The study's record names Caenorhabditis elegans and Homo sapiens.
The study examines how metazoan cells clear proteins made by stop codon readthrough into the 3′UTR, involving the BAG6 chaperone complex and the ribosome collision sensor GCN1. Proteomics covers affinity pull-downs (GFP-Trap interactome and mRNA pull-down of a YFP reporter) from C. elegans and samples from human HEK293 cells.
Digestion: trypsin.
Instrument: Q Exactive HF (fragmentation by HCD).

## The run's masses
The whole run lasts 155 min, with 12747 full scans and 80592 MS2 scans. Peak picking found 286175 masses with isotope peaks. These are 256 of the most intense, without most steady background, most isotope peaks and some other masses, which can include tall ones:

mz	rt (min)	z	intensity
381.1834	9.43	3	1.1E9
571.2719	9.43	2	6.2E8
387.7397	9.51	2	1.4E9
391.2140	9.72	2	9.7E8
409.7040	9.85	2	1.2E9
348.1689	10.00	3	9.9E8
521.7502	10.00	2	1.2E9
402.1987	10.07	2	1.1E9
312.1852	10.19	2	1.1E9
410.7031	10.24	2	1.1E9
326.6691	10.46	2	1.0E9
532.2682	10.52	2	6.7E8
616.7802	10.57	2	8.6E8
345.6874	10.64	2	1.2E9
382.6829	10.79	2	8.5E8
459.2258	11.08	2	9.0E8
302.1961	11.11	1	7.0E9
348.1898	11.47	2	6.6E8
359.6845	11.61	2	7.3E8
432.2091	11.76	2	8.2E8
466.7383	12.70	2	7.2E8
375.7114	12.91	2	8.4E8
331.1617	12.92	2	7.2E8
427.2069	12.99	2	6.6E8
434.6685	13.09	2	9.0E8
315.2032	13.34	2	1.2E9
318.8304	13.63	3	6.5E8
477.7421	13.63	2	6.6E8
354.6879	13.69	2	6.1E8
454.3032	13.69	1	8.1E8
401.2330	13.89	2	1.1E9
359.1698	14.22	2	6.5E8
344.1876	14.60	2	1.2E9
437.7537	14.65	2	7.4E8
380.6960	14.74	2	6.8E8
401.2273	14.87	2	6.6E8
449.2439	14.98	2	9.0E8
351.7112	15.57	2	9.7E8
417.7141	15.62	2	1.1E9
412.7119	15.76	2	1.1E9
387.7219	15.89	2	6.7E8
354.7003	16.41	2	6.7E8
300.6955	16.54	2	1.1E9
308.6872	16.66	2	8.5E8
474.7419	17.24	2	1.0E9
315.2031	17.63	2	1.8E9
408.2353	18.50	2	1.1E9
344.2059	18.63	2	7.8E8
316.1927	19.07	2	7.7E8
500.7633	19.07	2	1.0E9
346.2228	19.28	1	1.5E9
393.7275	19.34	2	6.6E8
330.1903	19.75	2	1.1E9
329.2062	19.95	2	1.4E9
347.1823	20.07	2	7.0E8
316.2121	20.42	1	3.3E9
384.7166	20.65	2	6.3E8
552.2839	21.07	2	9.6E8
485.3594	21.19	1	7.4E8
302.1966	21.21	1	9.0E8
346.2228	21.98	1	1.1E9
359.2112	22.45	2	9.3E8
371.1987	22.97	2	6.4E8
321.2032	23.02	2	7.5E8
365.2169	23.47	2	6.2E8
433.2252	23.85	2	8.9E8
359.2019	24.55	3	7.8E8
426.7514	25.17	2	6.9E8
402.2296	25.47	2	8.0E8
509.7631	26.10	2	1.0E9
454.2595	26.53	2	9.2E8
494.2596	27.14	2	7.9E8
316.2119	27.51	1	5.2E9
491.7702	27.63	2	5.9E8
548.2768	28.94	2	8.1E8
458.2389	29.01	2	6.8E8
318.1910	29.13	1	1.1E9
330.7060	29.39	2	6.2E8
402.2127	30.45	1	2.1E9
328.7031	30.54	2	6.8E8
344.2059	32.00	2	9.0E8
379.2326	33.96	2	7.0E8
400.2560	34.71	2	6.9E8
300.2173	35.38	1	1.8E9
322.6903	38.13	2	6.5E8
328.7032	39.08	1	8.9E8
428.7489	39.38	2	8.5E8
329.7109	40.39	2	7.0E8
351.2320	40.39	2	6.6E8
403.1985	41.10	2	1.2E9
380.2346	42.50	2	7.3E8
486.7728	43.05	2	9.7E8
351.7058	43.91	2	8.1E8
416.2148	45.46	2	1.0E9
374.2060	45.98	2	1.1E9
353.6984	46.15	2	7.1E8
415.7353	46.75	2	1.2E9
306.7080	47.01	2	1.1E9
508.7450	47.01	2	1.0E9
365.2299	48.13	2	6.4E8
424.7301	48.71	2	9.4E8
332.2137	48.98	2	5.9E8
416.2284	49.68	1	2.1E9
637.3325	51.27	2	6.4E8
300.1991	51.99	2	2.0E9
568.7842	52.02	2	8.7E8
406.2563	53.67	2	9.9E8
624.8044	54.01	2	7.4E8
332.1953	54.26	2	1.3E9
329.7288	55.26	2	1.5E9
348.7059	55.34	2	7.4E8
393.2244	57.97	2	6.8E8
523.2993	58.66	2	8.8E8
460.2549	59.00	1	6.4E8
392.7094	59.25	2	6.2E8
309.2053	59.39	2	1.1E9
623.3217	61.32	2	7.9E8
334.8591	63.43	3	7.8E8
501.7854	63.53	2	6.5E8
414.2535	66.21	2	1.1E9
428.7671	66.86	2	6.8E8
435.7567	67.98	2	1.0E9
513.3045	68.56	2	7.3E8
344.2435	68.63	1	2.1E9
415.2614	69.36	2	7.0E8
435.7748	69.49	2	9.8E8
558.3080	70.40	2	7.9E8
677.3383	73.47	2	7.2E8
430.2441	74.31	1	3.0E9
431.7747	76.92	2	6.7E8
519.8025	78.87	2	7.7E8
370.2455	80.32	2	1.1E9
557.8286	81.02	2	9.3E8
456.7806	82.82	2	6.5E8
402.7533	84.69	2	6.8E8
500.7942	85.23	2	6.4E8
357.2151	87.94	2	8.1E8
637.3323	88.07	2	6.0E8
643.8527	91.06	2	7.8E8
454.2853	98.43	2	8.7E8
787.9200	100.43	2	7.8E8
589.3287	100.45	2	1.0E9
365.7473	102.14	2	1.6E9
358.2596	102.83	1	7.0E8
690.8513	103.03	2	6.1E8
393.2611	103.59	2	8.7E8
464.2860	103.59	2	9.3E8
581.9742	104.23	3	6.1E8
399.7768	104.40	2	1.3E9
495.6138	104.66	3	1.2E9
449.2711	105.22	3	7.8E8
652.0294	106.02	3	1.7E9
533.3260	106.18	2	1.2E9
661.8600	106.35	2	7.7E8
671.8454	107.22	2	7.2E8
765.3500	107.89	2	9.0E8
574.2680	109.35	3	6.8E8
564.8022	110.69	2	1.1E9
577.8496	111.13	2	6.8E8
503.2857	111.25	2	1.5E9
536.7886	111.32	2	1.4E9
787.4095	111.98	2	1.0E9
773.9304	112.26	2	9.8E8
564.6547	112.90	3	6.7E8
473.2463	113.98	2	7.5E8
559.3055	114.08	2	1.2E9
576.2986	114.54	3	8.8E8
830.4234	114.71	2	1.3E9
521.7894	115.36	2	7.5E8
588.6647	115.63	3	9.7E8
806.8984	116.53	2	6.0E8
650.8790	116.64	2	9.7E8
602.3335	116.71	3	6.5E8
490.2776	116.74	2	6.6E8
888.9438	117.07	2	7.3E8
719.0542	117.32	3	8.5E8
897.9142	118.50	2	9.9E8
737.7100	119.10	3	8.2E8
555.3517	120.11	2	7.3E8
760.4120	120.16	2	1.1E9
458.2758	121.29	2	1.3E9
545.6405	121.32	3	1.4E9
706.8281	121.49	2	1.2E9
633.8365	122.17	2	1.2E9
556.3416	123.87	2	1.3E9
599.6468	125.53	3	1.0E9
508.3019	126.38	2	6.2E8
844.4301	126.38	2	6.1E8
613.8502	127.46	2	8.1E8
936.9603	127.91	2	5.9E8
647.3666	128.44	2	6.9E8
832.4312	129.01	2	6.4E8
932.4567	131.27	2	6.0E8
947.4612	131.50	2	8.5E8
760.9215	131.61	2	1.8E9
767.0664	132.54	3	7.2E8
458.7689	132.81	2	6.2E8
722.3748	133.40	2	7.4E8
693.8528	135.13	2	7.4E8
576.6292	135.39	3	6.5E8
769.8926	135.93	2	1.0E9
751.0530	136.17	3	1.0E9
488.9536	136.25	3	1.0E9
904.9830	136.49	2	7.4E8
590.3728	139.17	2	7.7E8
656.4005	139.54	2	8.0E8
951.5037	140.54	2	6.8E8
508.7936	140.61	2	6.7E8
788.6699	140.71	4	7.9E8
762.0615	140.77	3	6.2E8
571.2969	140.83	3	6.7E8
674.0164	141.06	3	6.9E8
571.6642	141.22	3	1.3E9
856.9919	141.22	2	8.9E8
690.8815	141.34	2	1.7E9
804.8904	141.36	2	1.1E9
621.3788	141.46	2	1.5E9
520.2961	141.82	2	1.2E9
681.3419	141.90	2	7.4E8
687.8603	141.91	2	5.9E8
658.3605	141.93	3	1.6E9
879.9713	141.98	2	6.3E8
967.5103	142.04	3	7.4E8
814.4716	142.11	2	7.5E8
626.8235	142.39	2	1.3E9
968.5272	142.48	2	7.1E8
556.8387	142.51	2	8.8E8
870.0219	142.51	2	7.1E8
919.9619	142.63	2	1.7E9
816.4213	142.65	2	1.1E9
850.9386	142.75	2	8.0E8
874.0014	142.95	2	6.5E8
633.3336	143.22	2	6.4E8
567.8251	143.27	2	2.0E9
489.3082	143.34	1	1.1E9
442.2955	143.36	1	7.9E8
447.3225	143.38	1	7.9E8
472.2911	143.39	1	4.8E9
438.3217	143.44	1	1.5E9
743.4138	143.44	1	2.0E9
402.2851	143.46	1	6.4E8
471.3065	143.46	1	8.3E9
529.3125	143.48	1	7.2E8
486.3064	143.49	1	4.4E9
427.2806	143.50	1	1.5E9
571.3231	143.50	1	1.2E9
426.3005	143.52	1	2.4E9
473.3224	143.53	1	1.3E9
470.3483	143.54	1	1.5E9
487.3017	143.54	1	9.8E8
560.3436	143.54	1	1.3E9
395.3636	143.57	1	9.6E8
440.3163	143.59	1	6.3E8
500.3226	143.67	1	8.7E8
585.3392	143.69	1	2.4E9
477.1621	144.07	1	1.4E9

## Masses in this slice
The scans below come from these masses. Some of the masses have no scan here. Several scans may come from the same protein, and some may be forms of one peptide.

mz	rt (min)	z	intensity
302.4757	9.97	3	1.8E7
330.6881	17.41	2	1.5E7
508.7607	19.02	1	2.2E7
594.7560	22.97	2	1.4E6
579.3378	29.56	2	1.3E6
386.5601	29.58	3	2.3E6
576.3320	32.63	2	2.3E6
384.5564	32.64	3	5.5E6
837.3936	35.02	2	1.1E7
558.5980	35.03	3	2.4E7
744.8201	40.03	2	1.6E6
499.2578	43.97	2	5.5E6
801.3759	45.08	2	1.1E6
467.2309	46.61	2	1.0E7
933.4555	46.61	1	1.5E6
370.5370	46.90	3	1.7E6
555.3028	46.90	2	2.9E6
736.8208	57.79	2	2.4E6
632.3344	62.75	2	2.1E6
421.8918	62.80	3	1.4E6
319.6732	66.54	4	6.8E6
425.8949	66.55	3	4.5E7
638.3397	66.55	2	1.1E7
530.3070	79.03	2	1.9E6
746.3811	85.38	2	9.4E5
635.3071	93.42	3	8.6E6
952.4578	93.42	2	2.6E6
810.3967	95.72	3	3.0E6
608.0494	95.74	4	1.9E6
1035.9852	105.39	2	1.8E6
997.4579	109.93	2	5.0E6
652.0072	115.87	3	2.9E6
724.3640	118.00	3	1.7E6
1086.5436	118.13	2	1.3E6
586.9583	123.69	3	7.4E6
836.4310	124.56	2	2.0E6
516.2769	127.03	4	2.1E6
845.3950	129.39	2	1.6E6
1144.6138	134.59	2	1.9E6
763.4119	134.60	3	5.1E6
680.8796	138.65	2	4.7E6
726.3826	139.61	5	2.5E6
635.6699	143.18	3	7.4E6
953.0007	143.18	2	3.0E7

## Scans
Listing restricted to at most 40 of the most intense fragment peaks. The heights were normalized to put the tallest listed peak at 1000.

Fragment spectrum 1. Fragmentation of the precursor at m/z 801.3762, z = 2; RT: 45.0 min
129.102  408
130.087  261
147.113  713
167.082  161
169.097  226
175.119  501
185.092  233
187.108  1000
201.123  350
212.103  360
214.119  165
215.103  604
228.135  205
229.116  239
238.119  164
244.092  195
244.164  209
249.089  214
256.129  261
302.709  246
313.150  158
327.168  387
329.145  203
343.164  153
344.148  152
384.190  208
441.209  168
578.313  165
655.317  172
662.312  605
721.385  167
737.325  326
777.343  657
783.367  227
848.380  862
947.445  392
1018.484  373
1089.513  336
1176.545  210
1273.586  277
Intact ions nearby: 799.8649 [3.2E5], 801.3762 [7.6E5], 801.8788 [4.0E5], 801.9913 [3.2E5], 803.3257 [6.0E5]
Plausible peptides: {"DVNPSAAVAN(deam)GQNSEK": "99%"}
From: rRNA biogenesis protein RRP5 (let-716, Q18038)
Annotated peaks: a2 187.108, y8 848.380, y1 147.113, y7 777.343, y6 662.312, b2 215.103, y1-H2O 129.102, y9 947.445, int(PSAA) 327.168, y10 1018.484, int(NP) 212.103, y11 1089.513, y13 1273.586, y1-NH3 130.087, int(PSA) 256.129, int(PS) 185.092, y12 1176.545, b3 329.145, int(AN(deam)G) 244.092, b7 655.317, int(VN) 214.119, int(PSA-H2O) 238.119, int(PS-H2O) 167.082, int(VAN(deam)G) 343.164

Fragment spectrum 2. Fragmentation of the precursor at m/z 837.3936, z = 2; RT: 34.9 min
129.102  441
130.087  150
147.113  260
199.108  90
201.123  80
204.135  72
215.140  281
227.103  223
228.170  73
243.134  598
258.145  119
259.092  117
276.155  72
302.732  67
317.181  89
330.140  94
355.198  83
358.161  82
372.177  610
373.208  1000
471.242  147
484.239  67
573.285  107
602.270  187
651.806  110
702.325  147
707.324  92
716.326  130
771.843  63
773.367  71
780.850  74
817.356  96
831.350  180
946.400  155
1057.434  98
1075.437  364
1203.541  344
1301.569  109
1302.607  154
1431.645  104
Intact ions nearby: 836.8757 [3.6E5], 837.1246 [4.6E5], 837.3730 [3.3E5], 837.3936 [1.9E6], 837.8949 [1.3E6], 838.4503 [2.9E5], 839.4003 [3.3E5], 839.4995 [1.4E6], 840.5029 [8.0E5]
Plausible peptides: {"IEEVKEEDEAEPEK": "99%"}
From: Nop domain-containing protein (nol-58, O45012)
Annotated peaks: y3 373.208, b3 372.177, b2 243.134, y1-H2O 129.102, y9 1075.437, y10 1203.541, a2 215.140, y1 147.113, int(EP) 227.103, y10 2+ 602.270, y8 946.400, y11 1302.607, y1-NH3 130.087, b4 471.242, y6 702.325, y12 2+ 716.326, y2-H2O 258.145, int(EE) 259.092, y11 2+ 651.806, b11 1301.569, y5 573.285, y12 1431.645, y9-H2O 1057.434, y7 817.356, y12-H2O 2+ 707.324, int(EP-CO) 199.108, y3-H2O 355.198, int(EEV) 358.161, y13 2+ 780.850, int(VK) 228.170, y2 276.155, y4-H2O 484.239, y13-H2O 2+ 771.843

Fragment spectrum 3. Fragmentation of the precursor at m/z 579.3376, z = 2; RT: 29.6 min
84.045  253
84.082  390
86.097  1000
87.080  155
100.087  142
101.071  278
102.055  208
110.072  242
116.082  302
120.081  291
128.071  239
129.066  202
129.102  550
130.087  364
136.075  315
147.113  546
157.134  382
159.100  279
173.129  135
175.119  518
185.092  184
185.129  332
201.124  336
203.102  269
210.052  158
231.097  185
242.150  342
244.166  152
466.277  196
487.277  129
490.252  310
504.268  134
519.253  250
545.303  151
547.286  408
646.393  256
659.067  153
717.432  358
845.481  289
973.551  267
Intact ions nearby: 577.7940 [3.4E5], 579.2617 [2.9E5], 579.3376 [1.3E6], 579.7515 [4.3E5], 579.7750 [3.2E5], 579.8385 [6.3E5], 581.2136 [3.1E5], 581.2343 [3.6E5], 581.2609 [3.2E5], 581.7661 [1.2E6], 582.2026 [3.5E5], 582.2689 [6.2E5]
Plausible peptides: {"LAGAQATIERK": "99%"}
From: Mitochondrial import receptor subunit TOM40 homolog (tomm-40, Q18090)
Annotated peaks: imm L/I 86.097, y1-H2O 129.102, y1 147.113, imm K-NH3 84.082, a2 157.134, y1-NH3 130.087, y6 717.432, b3 242.150, b2 185.129, y7 845.481, imm Q 101.071, y9 973.551, y5 646.393, imm E-H2O 84.045, imm E 102.055, y9 2+ 487.277

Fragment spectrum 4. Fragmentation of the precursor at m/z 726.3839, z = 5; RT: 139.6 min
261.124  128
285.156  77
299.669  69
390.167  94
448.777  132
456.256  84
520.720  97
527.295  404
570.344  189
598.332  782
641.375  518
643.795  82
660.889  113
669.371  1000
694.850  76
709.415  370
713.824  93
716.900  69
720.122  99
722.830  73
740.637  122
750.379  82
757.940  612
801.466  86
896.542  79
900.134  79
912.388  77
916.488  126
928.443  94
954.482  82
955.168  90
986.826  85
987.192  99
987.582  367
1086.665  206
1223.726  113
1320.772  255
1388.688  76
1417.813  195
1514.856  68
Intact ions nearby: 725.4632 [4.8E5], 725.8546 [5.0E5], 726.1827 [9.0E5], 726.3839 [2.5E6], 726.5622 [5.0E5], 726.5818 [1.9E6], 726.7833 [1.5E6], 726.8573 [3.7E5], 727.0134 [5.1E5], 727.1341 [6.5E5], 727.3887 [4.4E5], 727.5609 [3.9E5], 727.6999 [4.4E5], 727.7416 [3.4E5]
Plausible peptides: {"REAVAAAPYEDAQAHQFVASPPPHVSSGLIELIR as its M+1 isotope": "90%"}
From: DUF4476 domain-containing protein (CELE_R148.3, Q8ITY8)
Annotated peaks: b7 669.371, b6 598.332, y14 2+ 757.940, a7 641.375, b5 527.295, y13 2+ 709.415, y9 987.582, y12 1320.772, y10 1086.665, y13 1417.813, int(PY) 261.124, y11 1223.726, y12 2+ 660.889, int(PYE) 390.167, b17 2+ 928.443, b14-NH3 2+ 713.824, y15 2+ 801.466, y27 3+ 986.826, b4 456.256, y26 3+ 954.482, y25 3+ 900.134, b6 2+ 299.669, y14 1514.856

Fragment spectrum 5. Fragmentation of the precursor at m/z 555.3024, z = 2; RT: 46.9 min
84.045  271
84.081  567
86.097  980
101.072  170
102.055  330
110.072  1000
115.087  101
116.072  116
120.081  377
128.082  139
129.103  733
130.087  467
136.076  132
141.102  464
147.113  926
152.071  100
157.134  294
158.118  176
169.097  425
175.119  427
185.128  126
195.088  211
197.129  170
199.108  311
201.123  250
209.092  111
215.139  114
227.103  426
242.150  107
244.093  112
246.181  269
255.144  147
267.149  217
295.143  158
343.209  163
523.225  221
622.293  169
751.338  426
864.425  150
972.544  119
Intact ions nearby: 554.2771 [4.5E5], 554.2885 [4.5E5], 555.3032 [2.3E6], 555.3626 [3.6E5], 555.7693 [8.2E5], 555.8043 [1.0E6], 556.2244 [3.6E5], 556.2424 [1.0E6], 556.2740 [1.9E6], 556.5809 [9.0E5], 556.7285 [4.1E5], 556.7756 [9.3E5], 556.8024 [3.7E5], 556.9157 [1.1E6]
Plausible peptides: {"HGDAAAVELVK": "99%"}
From: rRNA biogenesis protein RRP5 (let-716, Q18038)
Annotated peaks: imm H 110.072, imm L/I 86.097, y1 147.113, y1-H2O 129.103, imm K-NH3 84.081, y1-NH3 130.087, b8 751.338, imm E 102.055, imm E-H2O 84.045, y2 246.181, b6 523.225, b2 195.088, b7 622.293, b9 864.425, y10 972.544, int(GDA) 244.093, int(AAV) 242.150

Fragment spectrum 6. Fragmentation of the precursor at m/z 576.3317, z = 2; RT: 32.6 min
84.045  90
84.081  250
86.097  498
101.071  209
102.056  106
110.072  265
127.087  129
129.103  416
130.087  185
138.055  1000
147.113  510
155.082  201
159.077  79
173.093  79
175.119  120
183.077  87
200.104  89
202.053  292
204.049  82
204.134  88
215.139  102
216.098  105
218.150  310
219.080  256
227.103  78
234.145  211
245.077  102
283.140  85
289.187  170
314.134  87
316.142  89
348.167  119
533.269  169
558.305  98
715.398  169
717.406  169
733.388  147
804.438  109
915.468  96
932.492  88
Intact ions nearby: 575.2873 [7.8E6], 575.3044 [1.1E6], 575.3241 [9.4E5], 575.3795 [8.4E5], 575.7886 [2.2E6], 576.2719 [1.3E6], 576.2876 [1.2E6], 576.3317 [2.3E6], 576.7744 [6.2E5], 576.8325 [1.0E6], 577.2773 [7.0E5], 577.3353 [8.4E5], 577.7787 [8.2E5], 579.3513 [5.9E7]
Plausible peptides: {"AQQHVQLISK": "90%"}
From: rRNA biogenesis protein RRP5 (let-716, Q18038)
Annotated peaks: y1 147.113, imm L/I 86.097, y1-H2O 129.103, imm H 110.072, imm K-NH3 84.081, y2 234.145, imm Q 101.071, y1-NH3 130.087, imm Q-NH3 84.045, b2 200.104, b2-NH3 183.077

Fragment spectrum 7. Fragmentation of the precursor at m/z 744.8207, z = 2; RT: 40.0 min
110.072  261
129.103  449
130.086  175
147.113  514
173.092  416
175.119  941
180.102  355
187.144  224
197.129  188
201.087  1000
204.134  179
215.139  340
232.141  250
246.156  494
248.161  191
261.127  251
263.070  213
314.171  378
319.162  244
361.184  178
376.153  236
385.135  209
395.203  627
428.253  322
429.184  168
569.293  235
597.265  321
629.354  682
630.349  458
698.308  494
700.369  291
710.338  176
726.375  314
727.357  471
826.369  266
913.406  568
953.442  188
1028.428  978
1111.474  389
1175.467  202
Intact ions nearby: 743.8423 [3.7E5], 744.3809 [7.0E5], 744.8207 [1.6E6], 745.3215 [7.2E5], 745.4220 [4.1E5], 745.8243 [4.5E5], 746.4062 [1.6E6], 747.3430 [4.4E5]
Plausible peptides: {"AELM(ox)DSQTSDYGR": "99%"}
From: DUF4476 domain-containing protein (CELE_R148.3, Q8ITY8)
Annotated peaks: b2 201.087, y9 1028.428, y1 175.119, y3 395.203, y8 913.406, y6 698.308, a2 173.092, b3 314.171, y5 597.265, y7 826.369, int(LM(ox)) 261.127, y2 232.141, int(LM(ox)D) 376.153, int(M(ox)D) 263.070, y10 1175.467

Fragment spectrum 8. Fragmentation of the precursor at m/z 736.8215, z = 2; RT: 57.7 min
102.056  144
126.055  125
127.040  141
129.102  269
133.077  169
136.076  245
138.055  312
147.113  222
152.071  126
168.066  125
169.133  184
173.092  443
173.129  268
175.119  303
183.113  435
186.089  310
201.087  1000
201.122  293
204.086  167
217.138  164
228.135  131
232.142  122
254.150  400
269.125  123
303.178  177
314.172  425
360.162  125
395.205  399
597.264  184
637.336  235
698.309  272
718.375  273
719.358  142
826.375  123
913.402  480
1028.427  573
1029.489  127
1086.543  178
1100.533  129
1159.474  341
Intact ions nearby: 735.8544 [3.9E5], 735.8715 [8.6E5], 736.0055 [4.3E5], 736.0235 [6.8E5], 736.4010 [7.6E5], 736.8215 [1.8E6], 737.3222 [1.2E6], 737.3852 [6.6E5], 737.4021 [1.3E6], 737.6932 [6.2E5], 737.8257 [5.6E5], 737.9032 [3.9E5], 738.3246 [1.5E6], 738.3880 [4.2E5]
Against scan 7, this peptide measures about 16.00 Da lighter. Shared peaks include scan 7's y1, y2, y3, y5, y6, y7, y8 and y9. Moved by the same mass: that scan's y10 to 1159.474.
Plausible peptides: {"AELMDSQTSDYGR": "99%"}
From: DUF4476 domain-containing protein (CELE_R148.3, Q8ITY8)
Annotated peaks: b2 201.087, y9 1028.427, y8 913.402, a2 173.092, b3 314.172, y3 395.205, y10 1159.474, y1 175.119, y6 698.309, imm Y 136.076, y5 597.264, imm E 102.056, int(LMD) 360.162, y7 826.375, y2 232.142

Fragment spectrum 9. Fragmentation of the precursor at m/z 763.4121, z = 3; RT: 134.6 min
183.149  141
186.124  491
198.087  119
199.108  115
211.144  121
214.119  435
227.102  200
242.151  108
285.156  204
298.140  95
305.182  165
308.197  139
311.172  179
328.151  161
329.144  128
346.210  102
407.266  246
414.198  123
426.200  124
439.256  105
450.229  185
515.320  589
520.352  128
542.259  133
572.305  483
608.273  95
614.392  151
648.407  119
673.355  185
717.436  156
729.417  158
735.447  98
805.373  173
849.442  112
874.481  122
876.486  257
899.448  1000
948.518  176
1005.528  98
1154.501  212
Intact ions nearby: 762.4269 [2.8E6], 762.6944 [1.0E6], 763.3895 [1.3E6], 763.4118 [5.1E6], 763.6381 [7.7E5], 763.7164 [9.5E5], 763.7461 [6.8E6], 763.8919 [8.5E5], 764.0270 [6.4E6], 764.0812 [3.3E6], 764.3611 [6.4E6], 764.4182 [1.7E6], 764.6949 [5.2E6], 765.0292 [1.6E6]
Plausible peptides: {"NVAEQPPLVLQSLPETPEAQK": "99%"}
From: DUF4476 domain-containing protein (CELE_R148.3, Q8ITY8)
Annotated peaks: y8 899.448, a2 186.124, y5 572.305, b2 214.119, int(PPLV) 407.266, b3 285.156, int(PE) 227.102, y8 2+ 450.229, y6 673.355, b9 948.518, int(PET) 328.151, int(PL-CO) 183.149, int(PPL) 308.197, b5 542.259, int(PPLVL) 520.352, int(AEQ) 329.144, int(AEQP) 426.200, b4 414.198, int(PL) 211.144, int(PPLVLQ) 648.407, int(TP) 199.108, b8 849.442, int(LQ) 242.151, y3 346.210, int(PEA) 298.140
Apparently also in the isolation window: KTEPYDAYADMEFDVPIGTK, 3+, precursor 764.03. Ions: y3 305.182, y5 515.320, y6 614.392, y7 729.417, b7 805.373, y8 876.486, y9 1005.528, b10 1154.501

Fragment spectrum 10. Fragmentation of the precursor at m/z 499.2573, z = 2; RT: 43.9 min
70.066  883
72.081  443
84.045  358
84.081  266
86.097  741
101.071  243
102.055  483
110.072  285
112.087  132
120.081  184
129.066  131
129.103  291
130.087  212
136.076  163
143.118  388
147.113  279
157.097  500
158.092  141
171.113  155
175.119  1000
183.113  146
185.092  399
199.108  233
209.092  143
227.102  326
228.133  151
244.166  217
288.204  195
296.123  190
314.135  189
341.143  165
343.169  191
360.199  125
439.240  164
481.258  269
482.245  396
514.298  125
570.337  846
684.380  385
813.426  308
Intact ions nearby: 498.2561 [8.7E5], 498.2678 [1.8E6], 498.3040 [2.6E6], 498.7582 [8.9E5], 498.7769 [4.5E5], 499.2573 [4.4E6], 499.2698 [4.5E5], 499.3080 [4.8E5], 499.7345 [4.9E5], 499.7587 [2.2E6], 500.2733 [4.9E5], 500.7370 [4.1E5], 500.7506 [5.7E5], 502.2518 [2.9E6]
Plausible peptides: {"SPENPLNAR": "99%"}
From: Coiled-coil domain-containing protein (CELE_Y73E7A.1, Q9GUM1)
Annotated peaks: y1 175.119, imm P 70.066, y5 570.337, imm L/I 86.097, a2 157.097, imm E 102.055, b2 185.092, y6 684.380, imm E-H2O 84.045, int(PE) 227.102, y7 813.426, int(PE-CO) 199.108, y3-NH3 343.169, b3-H2O 296.123, b3 314.135, int(PEN) 341.143, int(LN) 228.133, int(PE-H2O) 209.092, y1-NH3 158.092, imm R-NH3 112.087, y3 360.199

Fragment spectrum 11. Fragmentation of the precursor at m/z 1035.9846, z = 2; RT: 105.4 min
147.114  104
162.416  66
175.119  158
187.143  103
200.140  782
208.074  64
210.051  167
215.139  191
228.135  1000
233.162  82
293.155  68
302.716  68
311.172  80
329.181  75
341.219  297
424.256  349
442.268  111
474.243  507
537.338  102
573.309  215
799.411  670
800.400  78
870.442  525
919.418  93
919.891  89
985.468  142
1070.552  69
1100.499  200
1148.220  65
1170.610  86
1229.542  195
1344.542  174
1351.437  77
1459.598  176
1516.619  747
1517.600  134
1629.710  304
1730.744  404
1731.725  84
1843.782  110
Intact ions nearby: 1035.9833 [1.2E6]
Plausible peptides: {"NIITLGDDEDDAPEVGNQR": "99%"}
From: Pre-rRNA-processing protein pro-1 (pro-1, Q22006)
Annotated peaks: b2 228.135, a2 200.140, y14 1516.619, y7 799.411, y8 870.442, y4 474.243, y16 1730.744, b4-H2O 424.256, y15 1629.710, b3 341.219, y5 573.309, y10 1100.499, y11 1229.542, int(IT) 215.139, y13 1459.598, y1 175.119, y9 985.468, b4 442.268, int(IT-CO) 187.143, b5-H2O 537.338

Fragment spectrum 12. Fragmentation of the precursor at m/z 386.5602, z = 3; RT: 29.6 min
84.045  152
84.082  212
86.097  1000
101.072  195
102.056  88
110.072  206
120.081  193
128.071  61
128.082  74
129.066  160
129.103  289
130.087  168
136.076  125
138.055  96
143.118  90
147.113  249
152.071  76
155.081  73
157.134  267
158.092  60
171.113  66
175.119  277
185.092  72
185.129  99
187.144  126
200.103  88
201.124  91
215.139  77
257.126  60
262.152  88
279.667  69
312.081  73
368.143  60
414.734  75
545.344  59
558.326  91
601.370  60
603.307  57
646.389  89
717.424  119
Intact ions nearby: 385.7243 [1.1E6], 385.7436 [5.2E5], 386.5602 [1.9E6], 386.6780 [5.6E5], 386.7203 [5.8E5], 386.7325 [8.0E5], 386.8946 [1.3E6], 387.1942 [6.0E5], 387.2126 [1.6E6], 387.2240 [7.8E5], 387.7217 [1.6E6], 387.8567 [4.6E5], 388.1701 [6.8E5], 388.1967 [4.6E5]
Same neutral mass as scan 3, in a different charge state and at about the same time. Shared peaks include scan 3's b2, y1, y5 and y6.
Plausible peptides: {"LAGAQATIERK": "99%"}
From: Mitochondrial import receptor subunit TOM40 homolog (tomm-40, Q18090)
Annotated peaks: imm L/I 86.097, y1-H2O 129.103, a2 157.134, y1 147.113, imm K-NH3 84.082, imm Q 101.072, y1-NH3 130.087, imm E-H2O 84.045, y6 717.424, b2 185.129, y5 646.389, int(AGA) 200.103, imm E 102.056, y7-NH3 2+ 414.734, int(GAQ) 257.126, y4 545.344

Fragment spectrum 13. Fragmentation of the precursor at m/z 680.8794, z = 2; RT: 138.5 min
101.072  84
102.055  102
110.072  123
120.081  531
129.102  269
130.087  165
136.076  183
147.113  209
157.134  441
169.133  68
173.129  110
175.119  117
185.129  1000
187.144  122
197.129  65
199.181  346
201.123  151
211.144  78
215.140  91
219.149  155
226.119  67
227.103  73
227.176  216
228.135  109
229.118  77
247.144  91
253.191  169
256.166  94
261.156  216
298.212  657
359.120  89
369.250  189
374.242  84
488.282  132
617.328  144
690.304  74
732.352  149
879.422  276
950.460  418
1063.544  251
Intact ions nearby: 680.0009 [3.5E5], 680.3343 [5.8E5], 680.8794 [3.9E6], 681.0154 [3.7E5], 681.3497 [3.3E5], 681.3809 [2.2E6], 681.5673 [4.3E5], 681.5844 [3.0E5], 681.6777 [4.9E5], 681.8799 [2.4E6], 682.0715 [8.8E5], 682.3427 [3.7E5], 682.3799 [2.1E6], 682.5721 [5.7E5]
Plausible peptides: {"LAILAFDENLNK": "99%"}
From: Nucleolar protein 9 (CELE_ZK792.5, Q23591)
Annotated peaks: b2 185.129, b3 298.212, imm F 120.081, a2 157.134, y8 950.460, int(IL-CO) 199.181, y7 879.422, y1-H2O 129.102, y9 1063.544, y2 261.156, int(IL) 227.176, y1 147.113, int(AILA) 369.250, y1-NH3 130.087, y6 732.352, y5 617.328, y4 488.282, int(NL) 228.135, imm E 102.055, int(DEN) 359.120, y3 374.242

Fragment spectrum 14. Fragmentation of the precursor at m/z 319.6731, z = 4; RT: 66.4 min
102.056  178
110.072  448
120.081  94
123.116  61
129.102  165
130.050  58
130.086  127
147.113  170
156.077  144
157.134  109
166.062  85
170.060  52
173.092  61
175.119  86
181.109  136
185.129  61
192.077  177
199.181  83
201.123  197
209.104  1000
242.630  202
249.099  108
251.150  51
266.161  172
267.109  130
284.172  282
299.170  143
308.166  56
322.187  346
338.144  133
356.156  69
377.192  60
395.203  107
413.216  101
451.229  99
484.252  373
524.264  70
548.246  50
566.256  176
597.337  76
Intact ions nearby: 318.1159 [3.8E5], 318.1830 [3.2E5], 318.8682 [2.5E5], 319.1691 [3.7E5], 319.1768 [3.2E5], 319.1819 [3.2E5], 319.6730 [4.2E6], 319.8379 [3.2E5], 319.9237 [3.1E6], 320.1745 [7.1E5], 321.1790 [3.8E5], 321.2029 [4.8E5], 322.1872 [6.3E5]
Plausible peptides: {"AHIEDLLAEHK": "99%"}
From: Nop domain-containing protein (nol-58, O45012)
Annotated peaks: b2 209.104, imm H 110.072, y4 484.252, b3 322.187, y2 284.172, y4 2+ 242.630, imm E 102.056, b5 566.256, y2-H2O 266.161, y1 147.113, y1-H2O 129.102, y5 2+ 299.170, a2 181.109, int(AEH) 338.144, int(EH) 267.109, y1-NH3 130.086, int(LA-CO) 157.134, int(EH-H2O) 249.099, y3-H2O 395.203, y3 413.216, b4 451.229, y5 597.337, int(LA) 185.129, b10 3+ 377.192, int(HI) 251.150, b5-H2O 548.246

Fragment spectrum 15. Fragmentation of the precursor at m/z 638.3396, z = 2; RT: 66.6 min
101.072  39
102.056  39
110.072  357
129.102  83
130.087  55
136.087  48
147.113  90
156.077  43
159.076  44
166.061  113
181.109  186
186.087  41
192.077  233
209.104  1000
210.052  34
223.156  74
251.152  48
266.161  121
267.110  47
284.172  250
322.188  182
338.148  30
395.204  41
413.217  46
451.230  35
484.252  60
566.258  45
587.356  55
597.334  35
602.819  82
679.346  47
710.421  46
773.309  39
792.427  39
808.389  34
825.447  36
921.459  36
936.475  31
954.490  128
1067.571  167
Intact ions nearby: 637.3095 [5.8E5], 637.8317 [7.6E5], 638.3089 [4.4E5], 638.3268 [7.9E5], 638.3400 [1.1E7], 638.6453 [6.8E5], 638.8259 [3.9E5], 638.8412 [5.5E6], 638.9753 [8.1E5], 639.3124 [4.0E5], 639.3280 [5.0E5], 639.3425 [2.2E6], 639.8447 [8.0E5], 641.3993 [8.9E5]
Same neutral mass as scan 14, in a different charge state and at about the same time. Recurring here: that scan's b3, b4, b5, y1, y2, y3, y4 and y5.
Plausible peptides: {"AHIEDLLAEHK": "99%"}
From: Nop domain-containing protein (nol-58, O45012)
Annotated peaks: b2 209.104, imm H 110.072, y2 284.172, a2 181.109, b3 322.188, y9 1067.571, y8 954.490, y2-H2O 266.161, y1 147.113, y1-H2O 129.102, y10 2+ 602.819, int(HI-CO) 223.156, y4 484.252, y1-NH3 130.087, int(HI) 251.152, int(EH) 267.110, b6 679.346, y3 413.217, y6 710.421, b5 566.258, y3-H2O 395.204, imm E 102.056, b7 792.427, y7 825.447, y5 597.334, b4 451.230, y8-H2O 936.475, int(AEH) 338.148

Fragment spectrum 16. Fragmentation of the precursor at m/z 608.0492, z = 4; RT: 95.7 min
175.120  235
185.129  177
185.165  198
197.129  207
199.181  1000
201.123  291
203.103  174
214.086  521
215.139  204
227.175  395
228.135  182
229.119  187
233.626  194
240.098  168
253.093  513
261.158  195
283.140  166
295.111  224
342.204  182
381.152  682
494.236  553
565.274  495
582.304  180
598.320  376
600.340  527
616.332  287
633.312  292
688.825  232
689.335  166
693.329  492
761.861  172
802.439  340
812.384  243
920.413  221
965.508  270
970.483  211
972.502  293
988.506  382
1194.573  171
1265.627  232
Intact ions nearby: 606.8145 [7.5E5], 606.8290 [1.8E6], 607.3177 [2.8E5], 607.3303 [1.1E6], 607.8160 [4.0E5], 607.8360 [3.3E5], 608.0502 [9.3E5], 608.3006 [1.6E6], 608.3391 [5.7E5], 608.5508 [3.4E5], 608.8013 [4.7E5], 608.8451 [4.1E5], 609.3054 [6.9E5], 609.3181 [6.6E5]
Plausible peptides: {"DHQIAQLTEQANDYQERLEK": "99%"}
From: DUF4476 domain-containing protein (CELE_R148.3, Q8ITY8)
Annotated peaks: b3 381.152, b4 494.236, b2 253.093, b5 565.274, b6 693.329, y6 802.439, y10 2+ 633.312, y7 965.508, y13 2+ 812.384, y10 1265.627, y11-NH3 2+ 688.825, y12 2+ 761.861, y9 1194.573, b5 2+ 283.140

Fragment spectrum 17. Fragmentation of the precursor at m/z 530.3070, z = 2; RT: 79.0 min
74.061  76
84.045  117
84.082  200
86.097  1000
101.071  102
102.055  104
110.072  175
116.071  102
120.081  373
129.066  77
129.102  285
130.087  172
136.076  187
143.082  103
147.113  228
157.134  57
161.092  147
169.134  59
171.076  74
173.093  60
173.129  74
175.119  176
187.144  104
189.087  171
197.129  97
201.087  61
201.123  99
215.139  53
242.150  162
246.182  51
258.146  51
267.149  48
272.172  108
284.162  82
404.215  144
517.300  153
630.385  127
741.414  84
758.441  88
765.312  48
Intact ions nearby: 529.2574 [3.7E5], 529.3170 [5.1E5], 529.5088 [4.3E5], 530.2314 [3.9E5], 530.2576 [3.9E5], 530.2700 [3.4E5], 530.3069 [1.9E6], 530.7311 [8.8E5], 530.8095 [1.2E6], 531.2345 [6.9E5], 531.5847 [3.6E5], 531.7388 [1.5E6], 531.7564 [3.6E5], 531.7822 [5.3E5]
Plausible peptides: {"STIQILGAEK": "99%"}
From: Nop domain-containing protein (nol-58, O45012)
Annotated peaks: imm L/I 86.097, y1-H2O 129.102, y1 147.113, imm K-NH3 84.082, y1-NH3 130.087, b2 189.087, int(IQ) 242.150, y5 517.300, a2 161.092, y4 404.215, y6 630.385, imm E-H2O 84.045, imm E 102.055, int(TI-CO) 187.144, imm Q 101.071, int(TI-H2O) 197.129, y7 758.441, y7-NH3 741.414, b3-H2O 284.162, int(GA) 129.066, imm T 74.061, b2-H2O 171.076, int(AE) 201.087, int(AE-CO) 173.093, int(TI) 215.139, y2-H2O 258.146

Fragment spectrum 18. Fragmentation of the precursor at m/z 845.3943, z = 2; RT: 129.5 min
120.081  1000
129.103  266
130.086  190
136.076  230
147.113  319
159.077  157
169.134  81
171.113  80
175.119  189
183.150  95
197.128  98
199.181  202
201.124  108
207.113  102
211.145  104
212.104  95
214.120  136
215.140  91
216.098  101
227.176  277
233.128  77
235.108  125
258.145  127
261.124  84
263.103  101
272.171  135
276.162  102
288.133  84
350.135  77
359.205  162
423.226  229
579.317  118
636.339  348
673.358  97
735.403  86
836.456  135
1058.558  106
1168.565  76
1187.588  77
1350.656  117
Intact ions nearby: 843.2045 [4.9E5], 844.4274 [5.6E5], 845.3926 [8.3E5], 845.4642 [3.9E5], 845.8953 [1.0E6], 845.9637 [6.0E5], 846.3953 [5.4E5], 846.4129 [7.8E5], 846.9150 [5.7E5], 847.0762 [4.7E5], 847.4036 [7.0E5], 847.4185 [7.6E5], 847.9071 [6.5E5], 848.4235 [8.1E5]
Plausible peptides: {"ASFDTNW(diox)TVGGVFEK": "90%"}
From: Mitochondrial import receptor subunit TOM40 homolog (tomm-40, Q18090)
Annotated peaks: imm F 120.081, y6 636.339, y1 147.113, y1-H2O 129.103, y3 423.226, y1-NH3 130.086, y7-H2O 2+ 359.205, b2 159.077, int(VGG) 214.120, y8 836.456, y2-H2O 258.145, int(SF) 235.108, y5 579.317, int(TV) 201.124, int(SF-CO) 207.113, int(FD) 263.103, int(TN) 216.098, y7 735.403, b3-H2O 288.133, int(SFD) 350.135, y10 1168.565

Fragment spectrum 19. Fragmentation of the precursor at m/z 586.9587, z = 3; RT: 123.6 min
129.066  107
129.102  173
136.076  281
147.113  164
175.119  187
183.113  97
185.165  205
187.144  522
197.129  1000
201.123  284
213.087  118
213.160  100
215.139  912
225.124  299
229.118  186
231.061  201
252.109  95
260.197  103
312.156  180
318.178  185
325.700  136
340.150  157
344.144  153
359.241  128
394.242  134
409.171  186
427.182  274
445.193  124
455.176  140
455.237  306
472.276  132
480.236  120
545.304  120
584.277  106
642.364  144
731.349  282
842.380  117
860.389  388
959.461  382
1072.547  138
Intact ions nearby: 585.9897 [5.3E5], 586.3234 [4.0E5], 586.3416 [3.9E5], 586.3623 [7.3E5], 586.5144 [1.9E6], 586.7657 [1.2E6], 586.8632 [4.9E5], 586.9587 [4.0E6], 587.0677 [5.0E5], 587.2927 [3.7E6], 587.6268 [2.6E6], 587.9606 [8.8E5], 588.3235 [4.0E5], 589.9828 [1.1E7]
Plausible peptides: {"ELDDLTLVEFEHNGK": "99%"}
From: rRNA biogenesis protein RRP5 (let-716, Q18038)
Annotated peaks: a2 215.139, y7 860.389, y8 959.461, y4 455.237, b2-H2O 225.124, int(LD-CO) 201.123, y6 731.349, int(LV-CO) 185.165, int(DD) 231.061, int(LD) 229.118, y3 318.178, y1-H2O 129.102, y1 147.113, b3-H2O 340.150, int(LDD) 344.144, b4-H2O 455.176, y9 1072.547, int(DDLT) 445.193, y8 2+ 480.236, y7-H2O 842.380, y5 584.277, int(LV) 213.160, int(HN) 252.109

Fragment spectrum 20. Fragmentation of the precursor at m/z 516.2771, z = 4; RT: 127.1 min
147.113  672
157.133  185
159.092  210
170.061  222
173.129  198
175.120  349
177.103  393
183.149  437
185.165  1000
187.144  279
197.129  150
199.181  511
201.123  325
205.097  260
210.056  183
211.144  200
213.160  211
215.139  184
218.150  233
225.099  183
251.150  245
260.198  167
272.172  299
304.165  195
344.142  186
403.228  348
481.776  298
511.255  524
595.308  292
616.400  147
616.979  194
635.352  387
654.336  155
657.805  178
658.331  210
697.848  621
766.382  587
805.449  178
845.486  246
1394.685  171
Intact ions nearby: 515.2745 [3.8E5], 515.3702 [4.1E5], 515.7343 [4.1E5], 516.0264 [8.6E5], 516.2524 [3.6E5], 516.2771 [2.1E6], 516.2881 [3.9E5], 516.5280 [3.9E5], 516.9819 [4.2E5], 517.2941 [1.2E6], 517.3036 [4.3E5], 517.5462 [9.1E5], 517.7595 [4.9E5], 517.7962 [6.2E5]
Plausible peptides: {"IVGFLHSETDLVRDFNAK as its M+1 isotope": "90%"}
From: DUF4476 domain-containing protein (CELE_R148.3, Q8ITY8)
Annotated peaks: a2 185.165, y1 147.113, y12 2+ 697.848, y13 2+ 766.382, y13 3+ 511.255, int(GF-CO) 177.103, y2-NH3 201.123, y8 2+ 481.776, int(GF) 205.097, int(LH) 251.150, y2 218.150, b2 213.160, int(VGF) 304.165, y16 3+ 616.979, int(HS) 225.099, y12 1394.685, y11 2+ 654.336

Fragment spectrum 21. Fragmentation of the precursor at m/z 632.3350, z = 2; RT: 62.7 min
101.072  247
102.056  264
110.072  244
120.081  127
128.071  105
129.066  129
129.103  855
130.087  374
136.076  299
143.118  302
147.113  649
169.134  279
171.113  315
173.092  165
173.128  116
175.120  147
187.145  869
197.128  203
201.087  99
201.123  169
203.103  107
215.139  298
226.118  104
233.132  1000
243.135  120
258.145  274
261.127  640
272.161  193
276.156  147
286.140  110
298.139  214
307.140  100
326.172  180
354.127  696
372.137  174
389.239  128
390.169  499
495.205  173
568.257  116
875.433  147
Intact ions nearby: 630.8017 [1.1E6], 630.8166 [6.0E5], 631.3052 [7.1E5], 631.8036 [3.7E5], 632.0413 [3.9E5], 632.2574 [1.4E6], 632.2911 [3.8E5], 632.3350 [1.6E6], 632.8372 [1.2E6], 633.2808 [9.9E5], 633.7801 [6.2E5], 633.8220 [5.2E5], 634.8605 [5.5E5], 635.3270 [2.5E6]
Plausible peptides: {"KNDFEAAVIEK": "90%"}
From: Pre-rRNA-processing protein pro-1 (pro-1, Q22006)
Annotated peaks: y1-H2O 129.103, y1 147.113, y1-NH3 130.087, y2-H2O 258.145, imm E 102.056, b8 875.433, y2 276.156, y3 389.239, imm F 120.081, b2-NH3 226.118

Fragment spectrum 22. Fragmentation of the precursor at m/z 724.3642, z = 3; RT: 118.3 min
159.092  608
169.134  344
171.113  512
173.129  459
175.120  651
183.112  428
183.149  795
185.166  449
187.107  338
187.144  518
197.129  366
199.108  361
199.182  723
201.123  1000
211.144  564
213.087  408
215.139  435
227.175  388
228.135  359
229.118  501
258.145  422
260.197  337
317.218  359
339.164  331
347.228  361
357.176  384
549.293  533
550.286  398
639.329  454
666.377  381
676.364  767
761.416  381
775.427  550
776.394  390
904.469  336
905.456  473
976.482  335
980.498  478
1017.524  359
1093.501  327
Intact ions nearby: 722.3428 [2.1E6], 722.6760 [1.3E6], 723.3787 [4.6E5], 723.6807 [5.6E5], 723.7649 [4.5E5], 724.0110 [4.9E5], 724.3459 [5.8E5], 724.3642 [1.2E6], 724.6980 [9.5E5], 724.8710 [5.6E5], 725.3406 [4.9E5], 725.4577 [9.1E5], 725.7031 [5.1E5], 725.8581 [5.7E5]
Plausible peptides: {"QVEPIVIDDEEEVNSSLQK": "90%"}
From: Pre-rRNA-processing protein pro-1 (pro-1, Q22006)
Annotated peaks: y6 676.364, y7 775.427, b5-H2O 549.293, y2-NH3 258.145, b5-NH3 550.286, b3 357.176, b6 666.377, b2 228.135, y8 904.469, b3-H2O 339.164

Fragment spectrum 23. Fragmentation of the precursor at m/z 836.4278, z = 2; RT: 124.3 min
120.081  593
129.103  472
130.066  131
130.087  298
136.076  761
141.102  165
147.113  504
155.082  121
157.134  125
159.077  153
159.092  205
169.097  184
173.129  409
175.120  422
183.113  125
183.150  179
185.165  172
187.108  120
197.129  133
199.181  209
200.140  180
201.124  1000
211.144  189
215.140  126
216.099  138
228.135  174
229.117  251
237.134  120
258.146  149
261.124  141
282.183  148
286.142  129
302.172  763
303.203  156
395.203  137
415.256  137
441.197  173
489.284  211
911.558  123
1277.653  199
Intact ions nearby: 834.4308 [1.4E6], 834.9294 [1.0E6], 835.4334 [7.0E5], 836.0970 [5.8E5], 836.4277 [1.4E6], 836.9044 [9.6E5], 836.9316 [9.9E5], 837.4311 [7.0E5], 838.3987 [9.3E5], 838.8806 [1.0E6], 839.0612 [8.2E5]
Plausible peptides: {"SAVHSTVDWSIWGVK": "90%"}
From: Mitochondrial import receptor subunit TOM22 homolog (tomm-22, O17287)
Annotated peaks: y1 147.113, y1-H2O 129.103, y1-NH3 130.087, y4 489.284, imm W 159.092, y11 1277.653, y3 303.203, b2 159.077, b3 258.146, b4 395.203

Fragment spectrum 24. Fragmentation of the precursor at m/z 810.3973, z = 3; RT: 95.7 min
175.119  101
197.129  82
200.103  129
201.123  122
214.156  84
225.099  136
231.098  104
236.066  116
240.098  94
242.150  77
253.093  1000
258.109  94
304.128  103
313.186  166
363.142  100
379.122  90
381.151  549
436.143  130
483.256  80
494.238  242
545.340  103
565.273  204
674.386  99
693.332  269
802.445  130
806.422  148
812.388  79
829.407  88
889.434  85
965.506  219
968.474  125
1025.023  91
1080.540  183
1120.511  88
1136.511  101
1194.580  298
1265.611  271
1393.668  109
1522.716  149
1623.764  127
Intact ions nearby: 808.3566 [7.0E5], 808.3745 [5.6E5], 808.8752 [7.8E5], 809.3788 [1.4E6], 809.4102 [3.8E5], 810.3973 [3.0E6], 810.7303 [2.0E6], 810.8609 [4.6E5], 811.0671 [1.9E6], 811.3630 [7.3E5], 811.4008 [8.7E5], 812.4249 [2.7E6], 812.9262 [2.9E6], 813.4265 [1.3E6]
The same neutral mass as scan 16, at another charge and at about the same time. The peaks in common include scan 16's b4, b5, b6, y6, y7, y9, y10 and y13 2+.
Plausible peptides: {"DHQIAQLTEQANDYQERLEK": "99%"}
From: DUF4476 domain-containing protein (CELE_R148.3, Q8ITY8)
Annotated peaks: b2 253.093, b3 381.151, y9 1194.580, y10 1265.611, b6 693.332, b4 494.238, y7 965.506, b5 565.273, y8 1080.540, int(QIA) 313.186, y12 1522.716, b7 806.422, a2 225.099, y6 802.445, int(AQ) 200.103, y13 1623.764, y16 2+ 968.474, y11 1393.668, int(TE) 231.098, y4 545.340, b3-H2O 363.142, y5 674.386, int(EQ-H2O) 240.098, int(EQ) 258.109, y17 2+ 1025.023, int(QI-CO) 214.156, y7 2+ 483.256, y13 2+ 812.388, int(QI) 242.150

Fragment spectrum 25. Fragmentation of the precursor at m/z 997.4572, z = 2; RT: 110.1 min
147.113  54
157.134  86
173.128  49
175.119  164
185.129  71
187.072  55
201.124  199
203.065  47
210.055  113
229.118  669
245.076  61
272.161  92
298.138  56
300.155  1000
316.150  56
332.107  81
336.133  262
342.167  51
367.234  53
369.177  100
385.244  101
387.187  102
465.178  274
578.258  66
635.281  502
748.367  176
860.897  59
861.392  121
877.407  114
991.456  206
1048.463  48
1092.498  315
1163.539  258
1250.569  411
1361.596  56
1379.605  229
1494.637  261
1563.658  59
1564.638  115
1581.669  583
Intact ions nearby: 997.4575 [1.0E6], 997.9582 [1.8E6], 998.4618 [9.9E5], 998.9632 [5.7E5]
Plausible peptides: not identified

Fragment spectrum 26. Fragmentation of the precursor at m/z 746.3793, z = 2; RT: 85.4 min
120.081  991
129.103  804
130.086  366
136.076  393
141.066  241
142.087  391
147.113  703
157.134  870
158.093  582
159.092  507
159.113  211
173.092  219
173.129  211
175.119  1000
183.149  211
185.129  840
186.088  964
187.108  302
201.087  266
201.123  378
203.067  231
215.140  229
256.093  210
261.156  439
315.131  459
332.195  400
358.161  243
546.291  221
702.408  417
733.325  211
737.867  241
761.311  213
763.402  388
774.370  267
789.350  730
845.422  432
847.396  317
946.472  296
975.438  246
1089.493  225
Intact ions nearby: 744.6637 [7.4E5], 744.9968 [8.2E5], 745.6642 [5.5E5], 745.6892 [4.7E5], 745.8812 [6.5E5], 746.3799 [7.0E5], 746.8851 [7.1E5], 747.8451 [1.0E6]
Plausible peptides: {"NAEATQILEQM(ox)VK as its M+1 isotope": "40%"}
From: rRNA biogenesis protein RRP5 (let-716, Q18038), if the peptide is right
Annotated peaks: b2 186.088, y1-H2O 129.103, y1 147.113, a2 158.093, b3 315.131, y6 763.402, y1-NH3 130.086

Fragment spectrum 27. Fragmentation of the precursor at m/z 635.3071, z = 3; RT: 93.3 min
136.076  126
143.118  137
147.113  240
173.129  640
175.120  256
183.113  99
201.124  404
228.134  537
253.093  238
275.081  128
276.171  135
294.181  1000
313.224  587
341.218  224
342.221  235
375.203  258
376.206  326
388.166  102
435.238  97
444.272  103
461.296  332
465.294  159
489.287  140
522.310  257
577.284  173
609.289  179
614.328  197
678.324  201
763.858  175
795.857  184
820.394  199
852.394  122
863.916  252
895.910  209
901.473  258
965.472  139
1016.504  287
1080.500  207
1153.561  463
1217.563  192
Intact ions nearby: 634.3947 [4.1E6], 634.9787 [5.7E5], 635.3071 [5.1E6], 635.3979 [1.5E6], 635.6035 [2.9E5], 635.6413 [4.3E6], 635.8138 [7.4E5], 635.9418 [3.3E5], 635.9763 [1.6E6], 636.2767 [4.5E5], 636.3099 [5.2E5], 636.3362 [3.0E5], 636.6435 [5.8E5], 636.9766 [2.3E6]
Plausible peptides: {"LSLNC(cam)VHDSSINELM(ox)R": "99%"}
From: Nop domain-containing protein (nol-58, O45012)
Annotated peaks: a2 173.129, y10-CH4SO 1153.561, b2 201.124, y9-CH4SO 1016.504, y8-CH4SO 901.473, y1 175.120, y15-CH4SO 2+ 863.916, y15 2+ 895.910, y9 1080.500, y5 678.324, y14-CH4SO 2+ 820.394, y5-CH4SO 614.328, y10 1217.563, y13 2+ 795.857, y10 2+ 609.289, y13-CH4SO 2+ 763.858, y10-CH4SO 2+ 577.284, y8 965.472, y14 2+ 852.394, int(LNC(cam)) 388.166, b2-H2O 183.113, y3 435.238

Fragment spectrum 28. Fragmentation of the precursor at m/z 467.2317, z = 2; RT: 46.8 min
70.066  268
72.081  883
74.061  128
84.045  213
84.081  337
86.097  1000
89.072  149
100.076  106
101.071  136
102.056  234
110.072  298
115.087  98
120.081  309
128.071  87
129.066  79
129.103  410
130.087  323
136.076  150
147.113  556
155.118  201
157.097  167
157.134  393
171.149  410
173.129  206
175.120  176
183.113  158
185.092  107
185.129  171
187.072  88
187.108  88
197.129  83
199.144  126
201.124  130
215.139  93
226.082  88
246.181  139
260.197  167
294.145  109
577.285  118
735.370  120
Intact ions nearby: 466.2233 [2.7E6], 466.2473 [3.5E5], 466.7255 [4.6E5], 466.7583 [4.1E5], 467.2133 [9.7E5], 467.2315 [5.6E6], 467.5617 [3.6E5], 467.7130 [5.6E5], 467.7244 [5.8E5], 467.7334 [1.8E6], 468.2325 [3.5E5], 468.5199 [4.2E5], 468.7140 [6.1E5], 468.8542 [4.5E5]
Plausible peptides: {"ENLSDDLK": "90%"}
From: rRNA biogenesis protein RRP5 (let-716, Q18038)
Annotated peaks: imm L/I 86.097, y1 147.113, y1-H2O 129.103, imm K-NH3 84.081, y1-NH3 130.087, a1 102.056, imm E-H2O 84.045, y2 260.197, y5 577.285, b2-H2O 226.082

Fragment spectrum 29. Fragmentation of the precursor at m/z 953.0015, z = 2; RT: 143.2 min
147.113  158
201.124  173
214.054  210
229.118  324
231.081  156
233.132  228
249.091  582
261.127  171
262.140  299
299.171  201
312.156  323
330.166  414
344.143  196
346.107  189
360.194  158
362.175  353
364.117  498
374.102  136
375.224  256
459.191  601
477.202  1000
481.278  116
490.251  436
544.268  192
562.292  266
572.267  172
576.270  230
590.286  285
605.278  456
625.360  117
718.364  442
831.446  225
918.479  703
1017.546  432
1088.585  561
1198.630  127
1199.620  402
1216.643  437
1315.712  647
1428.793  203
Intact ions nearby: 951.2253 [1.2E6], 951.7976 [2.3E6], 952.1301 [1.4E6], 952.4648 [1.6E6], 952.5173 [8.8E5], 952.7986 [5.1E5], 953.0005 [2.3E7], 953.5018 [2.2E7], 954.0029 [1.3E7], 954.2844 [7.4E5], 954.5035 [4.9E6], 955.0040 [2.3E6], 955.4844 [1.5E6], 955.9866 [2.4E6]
Plausible peptides: {"IDTM(ox)IVQAVSLLDDLDK": "99%"}
From: Nop domain-containing protein (nol-58, O45012)
Annotated peaks: b4 477.202, y8 918.479, y12 1315.712, b4-H2O 459.191, int(TM(ox)) 249.091, y10 1088.585, int(DTM(ox)) 364.117, y5 605.278, y6 718.364, y11 1216.643, y4 490.251, y9 1017.546, b3 330.166, y11-NH3 1199.620, int(TM(ox)I) 362.175, b2 229.118, b3-H2O 312.156, y2 262.140, b5 590.286, a5 562.292, y3 375.224, int(M(ox)I-CO) 233.132, y7 831.446, y13 1428.793, int(VQA) 299.171, int(LDD) 344.143, int(DTM(ox)-H2O) 346.107, a2 201.124, int(M(ox)I) 261.127, y1 147.113, int(M(ox)IV) 360.194, int(TM(ox)-H2O) 231.081, y11-H2O 1198.630, b6-CH4SO 625.360

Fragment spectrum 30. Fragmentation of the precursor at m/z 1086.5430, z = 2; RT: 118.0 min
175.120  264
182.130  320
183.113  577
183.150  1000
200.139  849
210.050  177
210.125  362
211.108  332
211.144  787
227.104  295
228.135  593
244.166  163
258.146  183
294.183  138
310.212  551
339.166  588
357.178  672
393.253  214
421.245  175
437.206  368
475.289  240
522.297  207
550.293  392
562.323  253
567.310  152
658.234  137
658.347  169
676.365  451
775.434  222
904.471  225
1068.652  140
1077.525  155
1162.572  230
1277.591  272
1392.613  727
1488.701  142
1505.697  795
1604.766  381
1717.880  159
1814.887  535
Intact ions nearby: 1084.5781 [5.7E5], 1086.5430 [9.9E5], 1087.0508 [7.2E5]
Plausible peptides: {"QVEPIVIDDEEEVNSSLQK as its M+1 isotope": "99%"}
From: Pre-rRNA-processing protein pro-1 (pro-1, Q22006)
Annotated peaks: int(PI-CO) 183.150, a2 200.139, y13 1505.697, int(PI) 211.144, y12 1392.613, b3 357.178, b2 228.135, b3-H2O 339.166, int(PIV) 310.212, y16 1814.887, y6 676.365, b5-NH3 550.293, y14 1604.766, b4-NH3 437.206, b2-H2O 210.125, b2-NH3 211.108, int(EP) 227.104, y11 1277.591, y5 562.323, y4 475.289, y10 1162.572, y8 904.471, y7 775.434, y2-NH3 258.146, y6-H2O 658.347, y15 1717.880, precursor-NH3 2+ 1077.525, b5 567.310

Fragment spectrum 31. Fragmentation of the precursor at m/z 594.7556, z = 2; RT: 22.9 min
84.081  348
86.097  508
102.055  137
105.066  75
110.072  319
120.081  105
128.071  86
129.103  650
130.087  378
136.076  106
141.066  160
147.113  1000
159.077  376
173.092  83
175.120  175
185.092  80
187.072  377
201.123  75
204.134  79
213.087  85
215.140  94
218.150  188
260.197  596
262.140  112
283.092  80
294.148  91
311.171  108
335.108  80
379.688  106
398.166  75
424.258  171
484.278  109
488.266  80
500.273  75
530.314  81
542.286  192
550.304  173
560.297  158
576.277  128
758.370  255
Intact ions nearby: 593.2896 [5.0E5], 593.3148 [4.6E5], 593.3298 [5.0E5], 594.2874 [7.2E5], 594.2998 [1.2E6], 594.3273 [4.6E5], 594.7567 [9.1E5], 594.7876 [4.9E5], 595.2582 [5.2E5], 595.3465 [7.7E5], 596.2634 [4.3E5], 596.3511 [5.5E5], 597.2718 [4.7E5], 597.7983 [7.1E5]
Plausible peptides: {"GEEDPDANVDK": "75%"}
From: Trans-Golgi network integral membrane protein 2 (tgn-38, G5EFW0), if the peptide is right
Annotated peaks: y1 147.113, y1-H2O 129.103, y1-NH3 130.087, b2 187.072, a2 159.077, imm K-NH3 84.081, y7 758.370, imm E 102.055, y2 262.140, y7 2+ 379.688, int(PDAN) 398.166

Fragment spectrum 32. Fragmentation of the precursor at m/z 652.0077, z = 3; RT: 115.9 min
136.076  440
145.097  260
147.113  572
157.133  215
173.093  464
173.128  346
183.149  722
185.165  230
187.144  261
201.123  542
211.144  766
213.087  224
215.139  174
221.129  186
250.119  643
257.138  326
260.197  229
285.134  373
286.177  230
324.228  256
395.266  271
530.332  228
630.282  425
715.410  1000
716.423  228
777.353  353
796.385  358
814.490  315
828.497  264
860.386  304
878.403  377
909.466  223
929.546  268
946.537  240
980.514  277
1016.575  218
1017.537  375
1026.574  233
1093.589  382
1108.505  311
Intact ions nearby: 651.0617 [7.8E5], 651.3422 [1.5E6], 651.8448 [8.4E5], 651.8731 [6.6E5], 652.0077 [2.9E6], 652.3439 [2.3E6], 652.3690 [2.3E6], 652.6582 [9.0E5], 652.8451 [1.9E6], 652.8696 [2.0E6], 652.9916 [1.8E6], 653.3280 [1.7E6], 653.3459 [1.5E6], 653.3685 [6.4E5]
Plausible peptides: {"TRNEEFTFTLGQGNVIK": "99%"}
From: peptidylprolyl isomerase (fkb-1, Q20107)
Annotated peaks: y7 715.410, y1 147.113, b5 630.282, b7 878.403, b6 777.353, b9-H2O 1108.505, b7-H2O 860.386, y9 929.546, y8 828.497, y2 260.197, y5 530.332

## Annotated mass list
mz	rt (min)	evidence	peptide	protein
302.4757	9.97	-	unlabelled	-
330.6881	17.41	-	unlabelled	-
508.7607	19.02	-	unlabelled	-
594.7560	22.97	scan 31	GEEDPDANVDK (uncertain)	tgn-38, if the peptide is right
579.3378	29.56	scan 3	LAGAQATIERK	tomm-40
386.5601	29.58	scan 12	LAGAQATIERK	tomm-40
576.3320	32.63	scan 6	AQQHVQLISK	let-716
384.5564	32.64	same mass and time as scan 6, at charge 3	AQQHVQLISK	let-716
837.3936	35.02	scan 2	IEEVKEEDEAEPEK	nol-58
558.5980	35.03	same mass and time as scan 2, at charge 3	IEEVKEEDEAEPEK	nol-58
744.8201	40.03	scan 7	AELM(ox)DSQTSDYGR	DUF4476 domain-containing protein (Q8ITY8)
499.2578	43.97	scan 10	SPENPLNAR	Coiled-coil domain-containing protein (Q9GUM1)
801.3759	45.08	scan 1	DVNPSAAVAN(deam)GQNSEK	let-716
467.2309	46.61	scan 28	ENLSDDLK	let-716
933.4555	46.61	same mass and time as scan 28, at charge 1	ENLSDDLK	let-716
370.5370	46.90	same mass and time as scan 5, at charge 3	HGDAAAVELVK	let-716
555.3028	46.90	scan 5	HGDAAAVELVK	let-716
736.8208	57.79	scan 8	AELMDSQTSDYGR	DUF4476 domain-containing protein (Q8ITY8)
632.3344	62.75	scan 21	KNDFEAAVIEK	pro-1
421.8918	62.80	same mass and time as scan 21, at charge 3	KNDFEAAVIEK	pro-1
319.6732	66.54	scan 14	AHIEDLLAEHK	nol-58
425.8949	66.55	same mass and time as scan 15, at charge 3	AHIEDLLAEHK	nol-58
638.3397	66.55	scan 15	AHIEDLLAEHK	nol-58
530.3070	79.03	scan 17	STIQILGAEK	nol-58
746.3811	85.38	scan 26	NAEATQILEQM(ox)VK as its M+1 isotope (only a guess)	let-716, if the peptide is right
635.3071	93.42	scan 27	LSLNC(cam)VHDSSINELM(ox)R	nol-58
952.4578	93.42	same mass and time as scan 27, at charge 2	LSLNC(cam)VHDSSINELM(ox)R	nol-58
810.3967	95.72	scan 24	DHQIAQLTEQANDYQERLEK	DUF4476 domain-containing protein (Q8ITY8)
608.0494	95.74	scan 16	DHQIAQLTEQANDYQERLEK	DUF4476 domain-containing protein (Q8ITY8)
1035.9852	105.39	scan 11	NIITLGDDEDDAPEVGNQR	pro-1
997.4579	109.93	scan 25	unlabelled	-
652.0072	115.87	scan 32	TRNEEFTFTLGQGNVIK	fkb-1
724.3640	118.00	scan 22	QVEPIVIDDEEEVNSSLQK	pro-1
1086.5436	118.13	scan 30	QVEPIVIDDEEEVNSSLQK as its M+1 isotope	pro-1
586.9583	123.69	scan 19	ELDDLTLVEFEHNGK	let-716
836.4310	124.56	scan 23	SAVHSTVDWSIWGVK	tomm-22
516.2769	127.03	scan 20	IVGFLHSETDLVRDFNAK as its M+1 isotope	DUF4476 domain-containing protein (Q8ITY8)
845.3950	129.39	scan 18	ASFDTNW(diox)TVGGVFEK	tomm-40
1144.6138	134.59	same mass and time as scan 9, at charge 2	NVAEQPPLVLQSLPETPEAQK	DUF4476 domain-containing protein (Q8ITY8)
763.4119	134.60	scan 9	NVAEQPPLVLQSLPETPEAQK	DUF4476 domain-containing protein (Q8ITY8)
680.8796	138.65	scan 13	LAILAFDENLNK	Nucleolar protein 9 (Q23591)
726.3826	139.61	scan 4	REAVAAAPYEDAQAHQFVASPPPHVSSGLIELIR as its M+1 isotope	DUF4476 domain-containing protein (Q8ITY8)
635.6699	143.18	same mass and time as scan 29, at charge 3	IDTM(ox)IVQAVSLLDDLDK	nol-58
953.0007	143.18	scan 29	IDTM(ox)IVQAVSLLDDLDK	nol-58

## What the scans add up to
- Scans 1, 5, 6, 19 and 28: 5 peptides of rRNA biogenesis protein RRP5 (let-716, Q18038). These scans cover residues 584-599, 829-843, 1140-1147, 1626-1635 and 1714-1724 of its 1743 residues. Scan 26 may belong here too.
- Scans 2, 14, 15, 17, 27 and 29: 5 peptides of Nop domain-containing protein (nol-58, O45012). These scans cover residues 101-116, 120-130, 156-172, 312-321 and 455-468 of its 487 residues.
- Scans 3, 12 and 18: 2 peptides of Mitochondrial import receptor subunit TOM40 homolog (tomm-40, Q18090). These scans cover residues 121-131 and 255-269 of its 301 residues.
- Scans 4, 7, 8, 9, 16, 20 and 24: 5 peptides of DUF4476 domain-containing protein (CELE_R148.3, Q8ITY8). These scans cover residues 136-153, 248-268, 464-497, 628-647 and 664-676 of its 1130 residues.
- Scans 11, 21, 22 and 30: 3 peptides of Pre-rRNA-processing protein pro-1 (pro-1, Q22006). These scans cover residues 433-451, 467-477 and 479-497 of its 529 residues.